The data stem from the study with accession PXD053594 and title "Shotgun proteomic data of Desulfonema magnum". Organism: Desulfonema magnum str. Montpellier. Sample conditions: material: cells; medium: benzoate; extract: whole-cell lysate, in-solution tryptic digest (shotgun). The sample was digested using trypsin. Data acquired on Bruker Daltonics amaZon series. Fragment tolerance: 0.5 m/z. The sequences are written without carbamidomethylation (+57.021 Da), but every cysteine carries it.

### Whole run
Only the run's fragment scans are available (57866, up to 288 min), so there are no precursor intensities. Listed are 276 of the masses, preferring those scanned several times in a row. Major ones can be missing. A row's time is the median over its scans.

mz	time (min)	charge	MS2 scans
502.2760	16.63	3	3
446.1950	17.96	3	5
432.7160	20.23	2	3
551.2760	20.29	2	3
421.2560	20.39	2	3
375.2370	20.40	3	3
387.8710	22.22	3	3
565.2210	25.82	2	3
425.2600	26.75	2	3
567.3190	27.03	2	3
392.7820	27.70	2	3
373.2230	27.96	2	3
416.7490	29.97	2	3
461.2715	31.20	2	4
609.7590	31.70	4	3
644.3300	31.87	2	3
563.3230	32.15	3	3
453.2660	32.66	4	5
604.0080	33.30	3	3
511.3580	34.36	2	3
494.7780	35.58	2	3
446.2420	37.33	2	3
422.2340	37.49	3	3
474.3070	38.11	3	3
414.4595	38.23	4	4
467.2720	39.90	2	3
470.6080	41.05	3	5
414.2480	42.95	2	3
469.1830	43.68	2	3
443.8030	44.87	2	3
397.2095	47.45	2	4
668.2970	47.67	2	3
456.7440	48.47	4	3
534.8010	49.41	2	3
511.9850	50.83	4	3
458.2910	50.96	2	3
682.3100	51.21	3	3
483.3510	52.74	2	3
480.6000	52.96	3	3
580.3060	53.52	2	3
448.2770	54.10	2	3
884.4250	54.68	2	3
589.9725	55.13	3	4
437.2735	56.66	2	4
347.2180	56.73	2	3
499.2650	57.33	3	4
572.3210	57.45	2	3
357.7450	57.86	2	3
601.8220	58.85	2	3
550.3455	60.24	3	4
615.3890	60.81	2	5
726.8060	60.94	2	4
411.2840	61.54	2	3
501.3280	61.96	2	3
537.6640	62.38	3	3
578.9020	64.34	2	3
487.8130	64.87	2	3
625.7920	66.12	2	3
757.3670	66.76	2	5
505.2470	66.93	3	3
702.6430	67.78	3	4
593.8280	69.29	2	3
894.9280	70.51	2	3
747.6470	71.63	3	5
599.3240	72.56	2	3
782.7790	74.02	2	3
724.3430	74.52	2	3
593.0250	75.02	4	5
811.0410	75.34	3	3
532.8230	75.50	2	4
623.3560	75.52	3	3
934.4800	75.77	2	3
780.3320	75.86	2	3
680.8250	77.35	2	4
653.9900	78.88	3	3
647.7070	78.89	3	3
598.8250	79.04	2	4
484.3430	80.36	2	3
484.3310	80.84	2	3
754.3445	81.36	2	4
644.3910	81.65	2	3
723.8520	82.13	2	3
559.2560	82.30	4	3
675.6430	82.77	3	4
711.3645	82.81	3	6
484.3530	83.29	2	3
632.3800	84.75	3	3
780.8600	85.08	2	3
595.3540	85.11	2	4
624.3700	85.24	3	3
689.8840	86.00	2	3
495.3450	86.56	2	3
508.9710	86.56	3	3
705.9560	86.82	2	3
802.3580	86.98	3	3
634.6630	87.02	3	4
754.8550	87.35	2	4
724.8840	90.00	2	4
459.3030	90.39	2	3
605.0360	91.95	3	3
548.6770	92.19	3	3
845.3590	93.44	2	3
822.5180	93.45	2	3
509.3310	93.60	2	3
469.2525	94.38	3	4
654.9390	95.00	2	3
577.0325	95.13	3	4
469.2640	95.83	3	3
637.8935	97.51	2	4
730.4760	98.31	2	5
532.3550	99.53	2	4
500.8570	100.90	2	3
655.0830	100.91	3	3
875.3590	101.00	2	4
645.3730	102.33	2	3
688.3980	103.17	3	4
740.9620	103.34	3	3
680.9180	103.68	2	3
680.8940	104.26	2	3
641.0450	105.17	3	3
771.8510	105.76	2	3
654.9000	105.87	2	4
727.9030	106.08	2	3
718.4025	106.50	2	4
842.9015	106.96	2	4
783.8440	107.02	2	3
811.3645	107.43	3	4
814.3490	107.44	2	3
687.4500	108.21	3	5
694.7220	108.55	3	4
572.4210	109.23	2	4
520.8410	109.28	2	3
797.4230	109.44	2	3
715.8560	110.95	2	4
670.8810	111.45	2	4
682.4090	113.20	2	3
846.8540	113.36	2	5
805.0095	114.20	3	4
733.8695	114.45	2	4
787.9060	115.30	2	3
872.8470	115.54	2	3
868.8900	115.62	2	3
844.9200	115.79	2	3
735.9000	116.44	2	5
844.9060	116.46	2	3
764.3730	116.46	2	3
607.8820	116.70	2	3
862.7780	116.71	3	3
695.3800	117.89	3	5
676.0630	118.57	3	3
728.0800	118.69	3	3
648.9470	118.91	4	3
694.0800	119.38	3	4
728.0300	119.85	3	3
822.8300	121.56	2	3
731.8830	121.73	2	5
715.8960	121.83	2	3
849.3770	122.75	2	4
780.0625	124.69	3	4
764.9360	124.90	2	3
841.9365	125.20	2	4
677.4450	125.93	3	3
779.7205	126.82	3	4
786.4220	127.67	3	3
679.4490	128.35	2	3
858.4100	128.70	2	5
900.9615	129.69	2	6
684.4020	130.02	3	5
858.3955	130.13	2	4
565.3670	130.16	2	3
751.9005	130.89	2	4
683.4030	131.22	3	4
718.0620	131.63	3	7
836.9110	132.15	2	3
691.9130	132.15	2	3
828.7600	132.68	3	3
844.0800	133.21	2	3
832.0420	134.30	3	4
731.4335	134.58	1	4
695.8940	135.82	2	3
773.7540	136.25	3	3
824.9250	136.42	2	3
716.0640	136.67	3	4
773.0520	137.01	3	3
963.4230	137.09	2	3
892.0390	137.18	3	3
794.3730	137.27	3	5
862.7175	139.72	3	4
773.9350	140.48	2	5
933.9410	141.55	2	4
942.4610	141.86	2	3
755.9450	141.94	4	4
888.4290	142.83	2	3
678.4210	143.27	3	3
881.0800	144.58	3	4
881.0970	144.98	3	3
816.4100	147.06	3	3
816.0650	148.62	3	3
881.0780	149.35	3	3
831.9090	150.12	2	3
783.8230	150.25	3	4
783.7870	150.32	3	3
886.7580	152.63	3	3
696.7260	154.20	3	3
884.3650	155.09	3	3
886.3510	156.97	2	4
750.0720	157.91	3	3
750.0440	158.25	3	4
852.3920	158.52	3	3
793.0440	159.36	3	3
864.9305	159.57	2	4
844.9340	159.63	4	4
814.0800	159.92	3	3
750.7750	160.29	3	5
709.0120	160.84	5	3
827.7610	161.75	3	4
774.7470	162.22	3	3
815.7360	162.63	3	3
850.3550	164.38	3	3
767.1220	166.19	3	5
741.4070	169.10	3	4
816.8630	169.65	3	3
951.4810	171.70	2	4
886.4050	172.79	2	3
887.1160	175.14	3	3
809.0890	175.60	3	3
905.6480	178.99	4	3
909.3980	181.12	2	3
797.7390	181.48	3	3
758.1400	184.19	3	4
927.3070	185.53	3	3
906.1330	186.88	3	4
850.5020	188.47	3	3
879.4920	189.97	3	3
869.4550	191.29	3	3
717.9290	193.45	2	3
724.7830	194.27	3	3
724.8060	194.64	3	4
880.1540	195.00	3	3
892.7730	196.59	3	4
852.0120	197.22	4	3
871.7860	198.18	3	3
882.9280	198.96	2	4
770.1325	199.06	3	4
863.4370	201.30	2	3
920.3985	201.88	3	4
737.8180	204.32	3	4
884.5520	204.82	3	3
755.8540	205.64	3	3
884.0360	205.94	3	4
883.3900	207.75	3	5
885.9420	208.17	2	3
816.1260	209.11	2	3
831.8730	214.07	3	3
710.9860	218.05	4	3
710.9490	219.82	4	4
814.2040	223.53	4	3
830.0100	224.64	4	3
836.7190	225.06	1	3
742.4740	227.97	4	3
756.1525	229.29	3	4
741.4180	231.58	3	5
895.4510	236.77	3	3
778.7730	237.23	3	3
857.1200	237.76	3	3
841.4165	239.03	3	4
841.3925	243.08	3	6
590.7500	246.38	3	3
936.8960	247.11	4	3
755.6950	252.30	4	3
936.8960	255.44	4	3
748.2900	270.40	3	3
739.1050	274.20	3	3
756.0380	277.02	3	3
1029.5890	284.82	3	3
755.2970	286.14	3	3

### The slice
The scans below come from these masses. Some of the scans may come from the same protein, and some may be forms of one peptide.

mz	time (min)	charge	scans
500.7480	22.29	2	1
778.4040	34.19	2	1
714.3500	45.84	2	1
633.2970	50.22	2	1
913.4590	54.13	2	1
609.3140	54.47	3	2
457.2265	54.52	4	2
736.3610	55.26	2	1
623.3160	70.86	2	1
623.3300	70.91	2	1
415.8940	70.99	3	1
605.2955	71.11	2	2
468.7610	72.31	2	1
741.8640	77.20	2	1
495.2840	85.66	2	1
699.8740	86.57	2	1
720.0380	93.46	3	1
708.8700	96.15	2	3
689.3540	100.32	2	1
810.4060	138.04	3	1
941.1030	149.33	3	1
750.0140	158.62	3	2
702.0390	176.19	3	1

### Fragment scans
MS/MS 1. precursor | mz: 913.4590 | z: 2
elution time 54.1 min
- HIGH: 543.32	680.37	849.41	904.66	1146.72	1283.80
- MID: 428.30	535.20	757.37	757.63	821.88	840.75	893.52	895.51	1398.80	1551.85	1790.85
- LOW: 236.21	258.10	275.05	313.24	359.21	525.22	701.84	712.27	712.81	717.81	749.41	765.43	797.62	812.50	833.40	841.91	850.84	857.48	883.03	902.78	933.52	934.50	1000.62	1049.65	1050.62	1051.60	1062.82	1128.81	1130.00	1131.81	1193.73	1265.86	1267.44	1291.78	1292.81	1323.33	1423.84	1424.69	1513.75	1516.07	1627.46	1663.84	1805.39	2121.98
Rank 1: IAKDDHPGVQMVMEQK
Certainty: 99%
Protein: sulfate adenylyltransferase (sat, A0A975BU56)
Fragment ions: 904.66 is parent-H2O(2+), 680.37 is b6, 1146.72 is y10, 1283.80 is y11, 543.32 is b5, 1551.85 is b14, 1398.80 is y12, 840.75 is b15(2+), 428.30 is b4, 893.52 is y7, 757.63 is y13(2+), 821.88 is y14(2+), 535.20 is y4, 275.05 is y2, 1128.81 is y10-H2O, 1291.78 is b12, 749.41 is a7, 933.52 is b9, 765.43 is y6, 1513.75 is y13, 1049.65 is y9, 1265.86 is y11-H2O, 812.50 is y14-H2O(2+), 313.24 is b3, 1130.00 is y10-H2O M+1

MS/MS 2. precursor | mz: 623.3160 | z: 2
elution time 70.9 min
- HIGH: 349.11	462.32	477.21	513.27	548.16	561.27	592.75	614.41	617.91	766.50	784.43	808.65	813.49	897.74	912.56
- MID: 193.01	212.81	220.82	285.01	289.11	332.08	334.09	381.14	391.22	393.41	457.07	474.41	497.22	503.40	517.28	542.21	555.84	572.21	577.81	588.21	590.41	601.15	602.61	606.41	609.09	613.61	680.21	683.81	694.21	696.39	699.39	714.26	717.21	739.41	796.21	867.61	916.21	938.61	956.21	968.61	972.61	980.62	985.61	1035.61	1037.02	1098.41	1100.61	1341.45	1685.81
Rank 1: YGLVDHVISSR
Certainty: 99%
Protein: ATP-dependent Clp protease proteolytic subunit (clpP, A0A975BM90)
Fragment ions: 513.27 is y9(2+), 614.41 is parent-H2O(2+), 813.49 is y7, 349.11 is y3, 548.16 is b5, 912.56 is y8, 784.43 is b7, 462.32 is y4, 561.27 is y5, 897.74 is b8, 766.50 is b7-H2O, 457.07 is y8(2+), 542.21 is y10(2+), 334.09 is b3, 193.01 is a2

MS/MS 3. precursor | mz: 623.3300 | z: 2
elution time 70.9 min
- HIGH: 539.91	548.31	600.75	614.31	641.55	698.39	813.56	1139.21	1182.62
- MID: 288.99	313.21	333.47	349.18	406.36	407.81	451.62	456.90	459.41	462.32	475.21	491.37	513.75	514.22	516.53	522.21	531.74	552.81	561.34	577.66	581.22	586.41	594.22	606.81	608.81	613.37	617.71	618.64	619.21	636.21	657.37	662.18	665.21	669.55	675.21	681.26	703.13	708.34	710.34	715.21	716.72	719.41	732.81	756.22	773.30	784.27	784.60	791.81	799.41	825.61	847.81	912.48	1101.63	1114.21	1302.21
The same precursor as scan 2 and at about the same time. The peaks in common include that scan's b5, b7, y3, y4, y5, y7, y8 and y8(2+).
Rank 1: YGLVDHVISSR
Certainty: 99%
Protein: ATP-dependent Clp protease proteolytic subunit (clpP, A0A975BM90)
Fragment ions: 614.31 is parent-H2O(2+), 698.39 is y6, 548.31 is b5, 813.56 is y7, 462.32 is y4, 912.48 is y8, 349.18 is y3, 561.34 is y5, 657.37 is a6, 456.90 is y8(2+), 784.27 is b7

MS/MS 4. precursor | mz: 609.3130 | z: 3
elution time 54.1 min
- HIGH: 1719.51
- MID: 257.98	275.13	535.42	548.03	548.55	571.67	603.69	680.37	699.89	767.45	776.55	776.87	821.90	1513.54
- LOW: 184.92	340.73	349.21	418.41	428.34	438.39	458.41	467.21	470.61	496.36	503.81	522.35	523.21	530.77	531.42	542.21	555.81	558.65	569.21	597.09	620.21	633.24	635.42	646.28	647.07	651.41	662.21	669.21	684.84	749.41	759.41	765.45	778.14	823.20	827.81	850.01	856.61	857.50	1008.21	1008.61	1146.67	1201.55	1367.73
Same neutral mass as scan 1, in a different charge state and at about the same time. Recurring here: scan 1's b4, b6, y2, y4, y10 and y13.
Rank 1: IAKDDHPGVQMVMEQK
Certainty: 99%
Protein: sulfate adenylyltransferase (sat, A0A975BU56)
Fragment ions: 680.37 is b6, 548.03 is y14(3+), 603.69 is parent-H2O(3+), 1513.54 is y13, 699.89 is y12(2+), 535.42 is y4, 776.55 is b14(2+), 767.45 is b14-H2O(2+), 571.67 is y15(3+), 275.13 is y2, 531.42 is b10(2+), 428.34 is b4, 458.41 is b9-H2O(2+), 1146.67 is y10

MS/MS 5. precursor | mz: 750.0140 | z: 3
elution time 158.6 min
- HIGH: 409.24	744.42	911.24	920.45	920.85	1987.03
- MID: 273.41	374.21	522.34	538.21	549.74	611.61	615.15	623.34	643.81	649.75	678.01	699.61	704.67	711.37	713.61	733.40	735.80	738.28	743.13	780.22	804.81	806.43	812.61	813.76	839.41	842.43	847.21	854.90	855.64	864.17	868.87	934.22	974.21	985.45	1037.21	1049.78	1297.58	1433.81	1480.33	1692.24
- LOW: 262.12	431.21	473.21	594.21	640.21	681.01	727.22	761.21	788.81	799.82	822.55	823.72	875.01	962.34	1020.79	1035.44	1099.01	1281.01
Rank 1: DHAGVGDFYGMFEAQTIFDK
Certainty: 99%
Protein: sulfate adenylyltransferase (sat, A0A975BU56)
Fragment ions: 744.42 is parent-H2O(3+), 409.24 is y3, 920.45 is b17(2+), 911.24 is b17-H2O(2+), 1987.03 is b18, 864.17 is b16(2+), 813.76 is b15(2+), 623.34 is y5, 704.67 is b13-H2O(2+), 713.61 is b13(2+), 549.74 is y9(2+), 649.75 is b12(2+), 733.40 is y6-H2O, 804.81 is b15-NH3(2+) or b15-H2O(2+), 615.15 is y10(2+), 522.34 is y4, 1297.58 is b12, 854.90 is b16-H2O(2+), 643.81 is y11(2+), 640.21 is b12-H2O(2+), 262.12 is y2, 962.34 is b9, 822.55 is y7

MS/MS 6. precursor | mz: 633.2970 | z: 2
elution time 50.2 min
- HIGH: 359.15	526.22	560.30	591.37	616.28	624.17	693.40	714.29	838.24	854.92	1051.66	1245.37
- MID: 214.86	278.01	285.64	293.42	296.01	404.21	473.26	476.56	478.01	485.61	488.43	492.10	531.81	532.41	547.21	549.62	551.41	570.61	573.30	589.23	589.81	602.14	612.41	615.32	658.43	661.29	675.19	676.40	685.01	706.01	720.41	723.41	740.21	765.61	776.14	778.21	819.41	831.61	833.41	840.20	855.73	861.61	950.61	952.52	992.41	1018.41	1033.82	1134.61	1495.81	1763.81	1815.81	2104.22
Rank 1: ITVNYDSNPDK
Certainty: 99%
Protein: Peptidase domains-containing protein (dnm_026160, A0A975GM98)
Fragment ions: 624.17 is parent-H2O(2+), 591.37 is b5, 526.22 is y9(2+), 359.15 is y3, 560.30 is y5, 838.24 is y7, 1051.66 is y9, 675.19 is y6, 952.52 is y8, 573.30 is b5-H2O, 473.26 is y4, 658.43 is y6-NH3, 1134.61 is y10-H2O

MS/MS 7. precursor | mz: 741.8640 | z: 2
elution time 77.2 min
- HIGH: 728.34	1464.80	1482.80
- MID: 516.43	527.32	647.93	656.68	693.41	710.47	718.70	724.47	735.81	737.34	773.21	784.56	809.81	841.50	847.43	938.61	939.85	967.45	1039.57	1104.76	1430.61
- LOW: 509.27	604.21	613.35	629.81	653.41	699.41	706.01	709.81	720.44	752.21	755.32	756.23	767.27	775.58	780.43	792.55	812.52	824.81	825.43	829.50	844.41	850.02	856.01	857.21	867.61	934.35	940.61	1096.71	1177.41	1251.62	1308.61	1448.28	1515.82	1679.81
Rank 1: GLSEGTPIPDHFGR
Certainty: 99%
Protein: sulfate adenylyltransferase (sat, A0A975BU56)
Fragment ions: 728.34 is y6, 938.61 is y8, 737.34 is b8-H2O, 527.32 is b6-H2O, 967.45 is b10, 710.47 is y6-H2O, 516.43 is y4, 841.50 is y7, 656.68 is y12(2+), 1039.57 is y9, 1104.76 is b11, 755.32 is b8, 1308.61 is b13, 1096.71 is y10, 1251.62 is b12

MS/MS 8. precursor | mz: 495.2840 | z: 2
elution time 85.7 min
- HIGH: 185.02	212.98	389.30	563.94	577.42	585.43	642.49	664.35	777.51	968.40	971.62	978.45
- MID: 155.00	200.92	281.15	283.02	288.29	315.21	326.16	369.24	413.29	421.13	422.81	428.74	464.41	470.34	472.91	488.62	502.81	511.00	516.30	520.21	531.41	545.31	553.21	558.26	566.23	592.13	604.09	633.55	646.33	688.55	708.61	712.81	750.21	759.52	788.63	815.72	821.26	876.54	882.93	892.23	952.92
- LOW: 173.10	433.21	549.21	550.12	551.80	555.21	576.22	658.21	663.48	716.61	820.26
Rank 1: VLLSGTMLR
Certainty: 99%
Protein: sulfate adenylyltransferase (sat, A0A975BU56)
Fragment ions: 777.51 is y7, 212.98 is b2, 577.42 is y5, 664.35 is y6, 185.02 is a2, 389.30 is y7(2+), 759.52 is y7-H2O, 326.16 is b3, 413.29 is b4, 646.33 is y6-H2O, 470.34 is b5, 288.29 is y2, 520.21 is y4, 553.21 is b6-H2O

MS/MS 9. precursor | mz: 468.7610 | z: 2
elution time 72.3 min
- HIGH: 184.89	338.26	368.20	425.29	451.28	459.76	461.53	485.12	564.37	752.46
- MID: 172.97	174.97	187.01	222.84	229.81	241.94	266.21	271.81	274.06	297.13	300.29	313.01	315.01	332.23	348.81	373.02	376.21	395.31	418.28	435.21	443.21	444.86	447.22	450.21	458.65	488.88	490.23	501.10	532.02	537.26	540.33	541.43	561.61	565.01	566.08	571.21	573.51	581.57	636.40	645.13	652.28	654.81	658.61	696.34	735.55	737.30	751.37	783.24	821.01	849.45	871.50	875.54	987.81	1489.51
Rank 1: SPGMLLYR
Certainty: 99%
Protein: Dihydroorotate dehydrogenase B (NAD(+)), electron transfer subunit (pyrK1, A0A975GSU8)
Fragment ions: 564.37 is y4, 425.29 is y7(2+), 451.28 is y3, 459.76 is parent-H2O(2+), 752.46 is y6, 338.26 is y2, 184.89 is b2, 373.02 is b4, 241.94 is b3, 174.97 is y1, 849.45 is y7

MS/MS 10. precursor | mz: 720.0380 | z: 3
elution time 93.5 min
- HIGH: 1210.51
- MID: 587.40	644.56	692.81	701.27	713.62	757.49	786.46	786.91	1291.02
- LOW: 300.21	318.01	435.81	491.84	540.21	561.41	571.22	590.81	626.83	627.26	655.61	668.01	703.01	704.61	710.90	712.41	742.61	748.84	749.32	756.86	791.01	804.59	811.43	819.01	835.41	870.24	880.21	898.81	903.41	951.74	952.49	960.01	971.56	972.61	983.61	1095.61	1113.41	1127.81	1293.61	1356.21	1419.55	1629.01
Rank 1: KISEECQGENLILGPVEDK
Certainty: 90%
Protein: Acetyl-CoA decarbonylase/synthase complex, subunit delta (cdhD, A0A975BGJ1)
Fragment ions: 757.49 is y7, 701.27 is b12(2+), 644.56 is y6 or b11(2+), 435.81 is y8(2+), 983.61 is y9

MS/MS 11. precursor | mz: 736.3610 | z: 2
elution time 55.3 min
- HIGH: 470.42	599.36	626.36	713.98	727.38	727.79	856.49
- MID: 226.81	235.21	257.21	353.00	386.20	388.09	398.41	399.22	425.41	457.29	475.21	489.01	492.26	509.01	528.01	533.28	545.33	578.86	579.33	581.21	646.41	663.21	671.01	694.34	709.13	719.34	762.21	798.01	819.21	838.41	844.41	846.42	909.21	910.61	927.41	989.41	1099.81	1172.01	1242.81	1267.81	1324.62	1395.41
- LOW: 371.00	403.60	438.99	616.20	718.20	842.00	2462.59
Rank 1: QTADEAPTLGDPEK
Certainty: 90%
Protein: Acetyl-CoA decarbonylase/synthase complex, subunit delta (cdhD, A0A975BGJ1)
Fragment ions: 727.79 is parent-H2O(2+), 856.49 is y8, 599.36 is b6-NH3, 470.42 is y4-H2O, 399.22 is b4-NH3, 388.09 is a4, 1099.81 is b11, 545.33 is b5 or y5, 910.61 is y9-NH3 or b9-NH3, 1242.81 is y12, 398.41 is b4-H2O, 838.41 is y8-H2O, 927.41 is y9 or b9, 616.20 is b6

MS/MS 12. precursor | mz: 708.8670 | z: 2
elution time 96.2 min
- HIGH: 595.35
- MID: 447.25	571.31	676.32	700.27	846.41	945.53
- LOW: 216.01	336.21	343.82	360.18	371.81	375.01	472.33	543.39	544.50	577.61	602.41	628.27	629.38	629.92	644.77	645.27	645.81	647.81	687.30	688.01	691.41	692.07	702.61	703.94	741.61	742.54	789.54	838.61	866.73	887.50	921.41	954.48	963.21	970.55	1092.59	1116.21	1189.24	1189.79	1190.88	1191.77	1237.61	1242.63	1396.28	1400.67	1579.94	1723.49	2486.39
Rank 1: AGVPFVGLNDSGGAR
Certainty: 99%
Protein: Propionyl-CoA carboxylase beta chain (pccB, A0A975BR10)
Fragment ions: 595.35 is y12(2+), 846.41 is y9, 571.31 is b6, 676.32 is y7, 447.25 is y5, 945.53 is y10, 472.33 is b5, 741.61 is b8, 1189.79 is y12, 644.77 is y13(2+), 360.18 is y4, 970.55 is b10, 789.54 is y8, 1242.63 is b14, 1190.88 is y12 M+1

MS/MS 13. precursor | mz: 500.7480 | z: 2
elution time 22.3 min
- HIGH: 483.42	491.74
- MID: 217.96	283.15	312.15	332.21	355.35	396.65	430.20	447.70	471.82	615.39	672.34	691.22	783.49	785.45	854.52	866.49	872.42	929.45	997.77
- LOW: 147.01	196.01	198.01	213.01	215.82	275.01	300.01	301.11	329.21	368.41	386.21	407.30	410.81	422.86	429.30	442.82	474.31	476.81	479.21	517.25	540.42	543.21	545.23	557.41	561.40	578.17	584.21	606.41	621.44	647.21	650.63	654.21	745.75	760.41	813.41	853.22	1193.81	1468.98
Rank 1: AGSLGEMHAK
Certainty: 99%
Protein: Propionyl-CoA carboxylase beta chain (pccB, A0A975BR10)
Fragment ions: 491.74 is parent-H2O(2+), 854.52 is b9, 872.42 is y8, 672.34 is y6, 312.15 is b4-NH3, 929.45 is y9, 783.49 is b8, 615.39 is y5, 785.45 is y7, 355.35 is y3, 329.21 is b4, 147.01 is y1, 386.21 is b5, 301.11 is a4, 368.41 is b5-H2O, 198.01 is b3-H2O

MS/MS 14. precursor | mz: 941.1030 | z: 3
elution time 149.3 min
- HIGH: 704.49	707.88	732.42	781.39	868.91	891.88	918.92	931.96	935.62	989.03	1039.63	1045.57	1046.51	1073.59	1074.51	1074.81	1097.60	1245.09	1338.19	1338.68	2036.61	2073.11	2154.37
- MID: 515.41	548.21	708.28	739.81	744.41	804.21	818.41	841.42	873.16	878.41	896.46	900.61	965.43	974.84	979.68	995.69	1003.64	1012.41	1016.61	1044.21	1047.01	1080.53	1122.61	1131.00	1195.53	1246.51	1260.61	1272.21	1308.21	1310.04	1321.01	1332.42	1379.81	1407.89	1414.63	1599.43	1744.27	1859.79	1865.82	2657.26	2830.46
Rank 1: MAAMAQGDDKLQFPMINNLGNEVWK
Certainty: 99%
Protein: Acetyl-CoA decarbonylase/synthase complex, subunit delta (cdhD, A0A975BGJ1)
Fragment ions: 1045.57 is b19(2+), 989.03 is b18(2+), 931.96 is b17(2+), 1245.09 is b23(2+), 1073.59 is y9, 781.39 is y13(2+), 1338.19 is b24(2+), 707.88 is y12(2+), 704.49 is b13(2+), 732.42 is y6, 2657.26 is b24-H2O, 1310.04 is y23(2+), 818.41 is b15(2+), 1131.00 is b21(2+), 1414.63 is y12, 1260.61 is b12, 1195.53 is b22(2+)

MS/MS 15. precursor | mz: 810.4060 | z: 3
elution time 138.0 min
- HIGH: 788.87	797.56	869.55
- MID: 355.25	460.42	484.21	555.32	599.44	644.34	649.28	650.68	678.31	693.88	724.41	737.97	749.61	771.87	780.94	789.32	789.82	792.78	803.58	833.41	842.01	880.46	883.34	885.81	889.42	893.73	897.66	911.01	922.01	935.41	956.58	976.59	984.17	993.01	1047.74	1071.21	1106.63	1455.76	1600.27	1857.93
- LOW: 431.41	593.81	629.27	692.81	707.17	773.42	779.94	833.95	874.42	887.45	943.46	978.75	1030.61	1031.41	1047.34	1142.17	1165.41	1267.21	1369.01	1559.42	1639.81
Rank 1: GIGASAMGFGHSLISSSPIDVNLAK
Certainty: 90%
Protein: Acetyl-CoA decarbonylase/synthase complex, subunit delta (cdhD, A0A975BGJ1)
Fragment ions: 869.55 is y8, 771.87 is b17-H2O(2+), 780.94 is b17(2+), 993.01 is b21(2+), 693.88 is b15(2+), 885.81 is b19(2+), 956.58 is y9, 1857.93 is a20, 1106.63 is b23(2+), 984.17 is b21-H2O(2+), 1455.76 is b16-H2O, 650.68 is b14(2+), 1639.81 is b18-H2O, 593.81 is b13(2+), 943.46 is b20(2+), 1142.17 is b24(2+)

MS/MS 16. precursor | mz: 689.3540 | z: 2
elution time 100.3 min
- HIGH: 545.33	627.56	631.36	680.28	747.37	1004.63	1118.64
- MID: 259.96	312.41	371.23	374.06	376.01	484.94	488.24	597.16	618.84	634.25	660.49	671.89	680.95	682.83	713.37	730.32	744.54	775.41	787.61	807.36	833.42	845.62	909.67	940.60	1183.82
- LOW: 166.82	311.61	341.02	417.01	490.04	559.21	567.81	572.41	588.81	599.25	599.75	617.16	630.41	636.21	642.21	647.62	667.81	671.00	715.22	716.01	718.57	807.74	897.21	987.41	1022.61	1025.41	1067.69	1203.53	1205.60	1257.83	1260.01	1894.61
Rank 1: MQNPYLPYPVR
Certainty: 99%
Protein: Dihydroorotate dehydrogenase B (NAD(+)), electron transfer subunit (pyrK1, A0A975GSU8)
Fragment ions: 631.36 is y5, 680.28 is parent-H2O(2+), 1118.64 is y9, 747.37 is b6, 1004.63 is y8, 730.32 is b6-NH3, 259.96 is b2, 374.06 is b3, 371.23 is y3, 744.54 is y6, 634.25 is b5, 617.16 is b5-NH3, 1203.53 is b10

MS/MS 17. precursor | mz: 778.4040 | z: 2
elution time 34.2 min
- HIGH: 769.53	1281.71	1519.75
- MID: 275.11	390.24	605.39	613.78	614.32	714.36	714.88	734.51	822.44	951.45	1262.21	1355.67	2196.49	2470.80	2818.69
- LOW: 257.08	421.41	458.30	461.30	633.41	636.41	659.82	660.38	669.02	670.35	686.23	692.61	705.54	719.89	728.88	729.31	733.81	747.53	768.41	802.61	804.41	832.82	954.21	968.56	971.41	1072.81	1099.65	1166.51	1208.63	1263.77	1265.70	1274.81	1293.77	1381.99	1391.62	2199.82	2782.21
Rank 1: VTEKFEMTEADKK
Certainty: 99%
Protein: sulfate adenylyltransferase (sat, A0A975BU56)
Fragment ions: 769.53 is parent-H2O(2+), 1281.71 is b11, 1355.67 is y11, 275.11 is y2, 951.45 is y8, 605.39 is b5, 734.51 is b6, 822.44 is y7, 613.78 is y10(2+), 390.24 is y3, 458.30 is b4, 461.30 is y4, 1391.62 is b12-H2O, 719.89 is y12-H2O(2+), 804.41 is y7-H2O, 728.88 is y12(2+), 1208.63 is y10-H2O, 1166.51 is b10, 257.08 is y2-H2O, 705.54 is b12(2+)

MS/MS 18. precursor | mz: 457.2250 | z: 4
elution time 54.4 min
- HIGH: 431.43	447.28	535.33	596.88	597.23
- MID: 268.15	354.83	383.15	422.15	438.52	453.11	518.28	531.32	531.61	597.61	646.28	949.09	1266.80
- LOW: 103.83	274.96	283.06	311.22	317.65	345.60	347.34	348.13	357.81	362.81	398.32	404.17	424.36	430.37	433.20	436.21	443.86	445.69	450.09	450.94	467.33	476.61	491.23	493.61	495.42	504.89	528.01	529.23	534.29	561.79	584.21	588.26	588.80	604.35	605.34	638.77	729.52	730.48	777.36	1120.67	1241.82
Rank 1: IAKDDHPGVQMVMEQK
Certainty: 99%
Protein: sulfate adenylyltransferase (sat, A0A975BU56)
Fragment ions: 535.33 is y4, 431.43 is b12(3+), 596.88 is b11(2+), 447.28 is y7(2+), 646.28 is b12(2+), 531.61 is b10(2+), 453.11 is parent-H2O(4+), 268.15 is y4(2+), 518.28 is y4-NH3 or b14(3+), 354.83 is b10(3+), 383.15 is y6(2+), 317.65 is y5(2+), 404.17 is y3, 777.36 is b7

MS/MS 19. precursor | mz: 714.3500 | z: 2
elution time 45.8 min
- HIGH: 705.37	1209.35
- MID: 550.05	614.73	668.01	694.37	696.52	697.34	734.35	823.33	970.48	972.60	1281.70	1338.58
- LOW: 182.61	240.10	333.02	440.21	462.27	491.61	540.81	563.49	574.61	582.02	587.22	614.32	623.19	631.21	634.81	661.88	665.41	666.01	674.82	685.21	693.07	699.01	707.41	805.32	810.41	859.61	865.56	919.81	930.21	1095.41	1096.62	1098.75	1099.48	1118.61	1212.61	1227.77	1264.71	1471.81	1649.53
Relative to scan 17, the neutral mass is about 128.11 Da lighter. The peaks in common include that scan's b6 and b11. Moved by the same mass, divided by the ion's charge: scan 17's y7 to 694.37 (y6 here), y8 to 823.33 (y7 here), y10(2+) to 550.05 (y9(2+) here), y11 to 1227.77 (y10 here).
Rank 1: VTEKFEMTEADK
Certainty: 99%
Protein: sulfate adenylyltransferase (sat, A0A975BU56)
Fragment ions: 705.37 is parent-H2O(2+), 970.48 is y8, 1281.70 is b11, 694.37 is y6, 823.33 is y7, 550.05 is y9(2+), 614.73 is y10(2+), 734.35 is b6, 1264.71 is b11-NH3, 1098.75 is y9, 587.22 is b5-H2O, 440.21 is b4-H2O, 462.27 is y4, 563.49 is y5, 1095.41 is b9, 1227.77 is y10, 865.56 is b7, 805.32 is y7-H2O

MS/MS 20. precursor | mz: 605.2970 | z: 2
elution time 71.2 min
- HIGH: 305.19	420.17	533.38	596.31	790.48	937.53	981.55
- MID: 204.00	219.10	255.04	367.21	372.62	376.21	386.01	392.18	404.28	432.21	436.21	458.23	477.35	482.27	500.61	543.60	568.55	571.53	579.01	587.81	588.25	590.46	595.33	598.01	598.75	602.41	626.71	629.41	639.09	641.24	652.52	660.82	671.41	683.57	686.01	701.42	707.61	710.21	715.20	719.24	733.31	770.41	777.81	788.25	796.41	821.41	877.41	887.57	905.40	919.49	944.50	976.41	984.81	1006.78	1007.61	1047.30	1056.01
Rank 1: SGQFGELSVTGK
Certainty: 99%
Protein: Dihydroorotate dehydrogenase B (NAD(+)), electron transfer subunit (pyrK1, A0A975GSU8)
Fragment ions: 790.48 is y8, 533.38 is y10(2+), 937.53 is y9, 420.17 is b4, 596.31 is parent-H2O(2+), 305.19 is y3, 719.24 is b7, 733.31 is y7, 204.00 is y2, 905.40 is b9, 701.42 is b7-H2O, 588.25 is b6-H2O, 392.18 is a4, 404.28 is y4, 919.49 is y9-H2O, 788.25 is b8-H2O, 477.35 is b5, 367.21 is y7(2+), 877.41 is a9, 255.04 is b3-H2O

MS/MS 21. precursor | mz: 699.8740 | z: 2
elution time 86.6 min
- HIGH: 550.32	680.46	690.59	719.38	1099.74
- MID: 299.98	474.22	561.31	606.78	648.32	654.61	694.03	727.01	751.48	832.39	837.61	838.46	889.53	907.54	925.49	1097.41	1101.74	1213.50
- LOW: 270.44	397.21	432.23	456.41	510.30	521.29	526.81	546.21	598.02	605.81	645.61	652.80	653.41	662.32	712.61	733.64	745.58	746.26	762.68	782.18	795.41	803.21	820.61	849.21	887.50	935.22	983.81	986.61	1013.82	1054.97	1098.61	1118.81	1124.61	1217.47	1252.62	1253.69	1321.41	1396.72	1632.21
Rank 1: GEIPIGIASSPTEK
Certainty: 99%
Protein: Dihydroorotate dehydrogenase B (NAD(+)), electron transfer subunit (pyrK1, A0A975GSU8)
Fragment ions: 550.32 is y11(2+), 680.46 is b7, 719.38 is y7, 1099.74 is y11, 690.59 is parent-H2O(2+), 561.31 is y5, 648.32 is y6, 751.48 is b8, 474.22 is y4, 838.46 is b9, 925.49 is b10, 606.78 is y12(2+), 889.53 is y9, 299.98 is b3, 907.54 is b10-H2O, 832.39 is y8, 820.61 is b9-H2O, 510.30 is b5, 1252.62 is b13, 1253.69 is b13 M+1, 397.21 is b4

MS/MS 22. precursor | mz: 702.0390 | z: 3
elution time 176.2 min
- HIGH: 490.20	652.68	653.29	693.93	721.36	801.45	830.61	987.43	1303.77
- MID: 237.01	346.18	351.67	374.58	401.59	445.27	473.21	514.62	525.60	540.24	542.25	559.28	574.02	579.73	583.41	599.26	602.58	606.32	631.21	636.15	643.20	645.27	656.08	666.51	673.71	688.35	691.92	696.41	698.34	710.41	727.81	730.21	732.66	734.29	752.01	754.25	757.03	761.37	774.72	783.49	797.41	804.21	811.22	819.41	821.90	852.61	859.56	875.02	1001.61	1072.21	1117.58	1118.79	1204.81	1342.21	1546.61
Rank 1: VKAFIDLLSDGGSAGDIAGIGK
Certainty: 90%
Protein: Acetyl-CoA decarbonylase/synthase complex, subunit delta (cdhD, A0A975BGJ1)
Fragment ions: 801.45 is y9, 1303.77 is b13, 652.68 is b13(2+), 987.43 is b9, 688.35 is b14(2+), 696.41 is parent-H2O(3+), 559.28 is y13(2+) or b5, 1546.61 is b16, 445.27 is y5, 1204.81 is y14, 730.21 is y8, 473.21 is y11(2+), 783.49 is y9-H2O, 1117.58 is y13

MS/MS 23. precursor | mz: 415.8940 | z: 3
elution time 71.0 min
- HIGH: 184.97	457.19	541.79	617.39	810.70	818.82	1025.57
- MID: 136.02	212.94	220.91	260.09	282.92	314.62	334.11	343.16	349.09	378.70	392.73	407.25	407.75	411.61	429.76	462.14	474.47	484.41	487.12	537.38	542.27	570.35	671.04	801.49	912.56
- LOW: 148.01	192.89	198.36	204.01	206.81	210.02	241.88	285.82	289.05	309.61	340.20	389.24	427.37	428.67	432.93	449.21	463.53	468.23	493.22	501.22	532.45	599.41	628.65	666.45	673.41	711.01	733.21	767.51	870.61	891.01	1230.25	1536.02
The same neutral mass as scan 3, in a different charge state and at about the same time. Shared peaks include that scan's y3, y4, y8 and y8(2+).
Rank 1: YGLVDHVISSR
Certainty: 99%
Protein: ATP-dependent Clp protease proteolytic subunit (clpP, A0A975BM90)
Fragment ions: 1025.57 is y9, 541.79 is y10(2+), 457.19 is y8(2+), 407.25 is y7(2+), 912.56 is y8, 349.09 is y3, 136.02 is immonium Y, 220.91 is b2, 462.14 is y4, 392.73 is b7(2+), 343.16 is b6(2+), 449.21 is b8(2+)

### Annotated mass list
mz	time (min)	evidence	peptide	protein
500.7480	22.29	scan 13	AGSLGEMHAK	pccB
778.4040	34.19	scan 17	VTEKFEMTEADKK	sat
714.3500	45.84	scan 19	VTEKFEMTEADK	sat
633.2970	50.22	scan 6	ITVNYDSNPDK	Peptidase domains-containing protein (A0A975GM98)
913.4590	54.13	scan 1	IAKDDHPGVQMVMEQK	sat
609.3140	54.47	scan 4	IAKDDHPGVQMVMEQK	sat
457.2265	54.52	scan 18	IAKDDHPGVQMVMEQK	sat
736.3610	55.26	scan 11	QTADEAPTLGDPEK	cdhD
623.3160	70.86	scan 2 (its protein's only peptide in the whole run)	YGLVDHVISSR	clpP (rests on one peptide)
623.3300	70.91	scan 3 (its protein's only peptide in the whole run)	YGLVDHVISSR	clpP (rests on one peptide)
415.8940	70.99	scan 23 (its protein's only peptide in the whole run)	YGLVDHVISSR	clpP (rests on one peptide)
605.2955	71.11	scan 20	SGQFGELSVTGK	pyrK1
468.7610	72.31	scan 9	SPGMLLYR	pyrK1
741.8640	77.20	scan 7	GLSEGTPIPDHFGR	sat
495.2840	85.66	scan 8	VLLSGTMLR	sat
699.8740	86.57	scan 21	GEIPIGIASSPTEK	pyrK1
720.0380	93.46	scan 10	KISEECQGENLILGPVEDK	cdhD
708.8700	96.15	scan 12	AGVPFVGLNDSGGAR	pccB
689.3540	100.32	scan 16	MQNPYLPYPVR	pyrK1
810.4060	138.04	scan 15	GIGASAMGFGHSLISSSPIDVNLAK	cdhD
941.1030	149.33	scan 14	MAAMAQGDDKLQFPMINNLGNEVWK	cdhD
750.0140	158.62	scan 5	DHAGVGDFYGMFEAQTIFDK	sat
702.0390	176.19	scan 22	VKAFIDLLSDGGSAGDIAGIGK	cdhD

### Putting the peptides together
- Scans 1, 4, 5, 7, 8, 17, 18 and 19: 6 peptides of sulfate adenylyltransferase (sat, A0A975BU56). These scans cover residues 119-131, 152-167, 309-328, 372-380 and 382-395 of its 424 residues.
- Scans 9, 16, 20 and 21: 4 peptides of Dihydroorotate dehydrogenase B (NAD(+)), electron transfer subunit (pyrK1, A0A975GSU8). These scans cover residues 1-11, 44-69 and 154-161 of its 281 residues.
- Scans 10, 11, 14, 15 and 22: 5 peptides of Acetyl-CoA decarbonylase/synthase complex, subunit delta (cdhD, A0A975BGJ1). These scans cover residues 143-161, 165-189, 230-254, 260-273 and 305-326 of its 516 residues.
- Scans 12 and 13: 2 peptides of Propionyl-CoA carboxylase beta chain (pccB, A0A975BR10). These scans cover residues 101-110 and 122-136 of its 518 residues.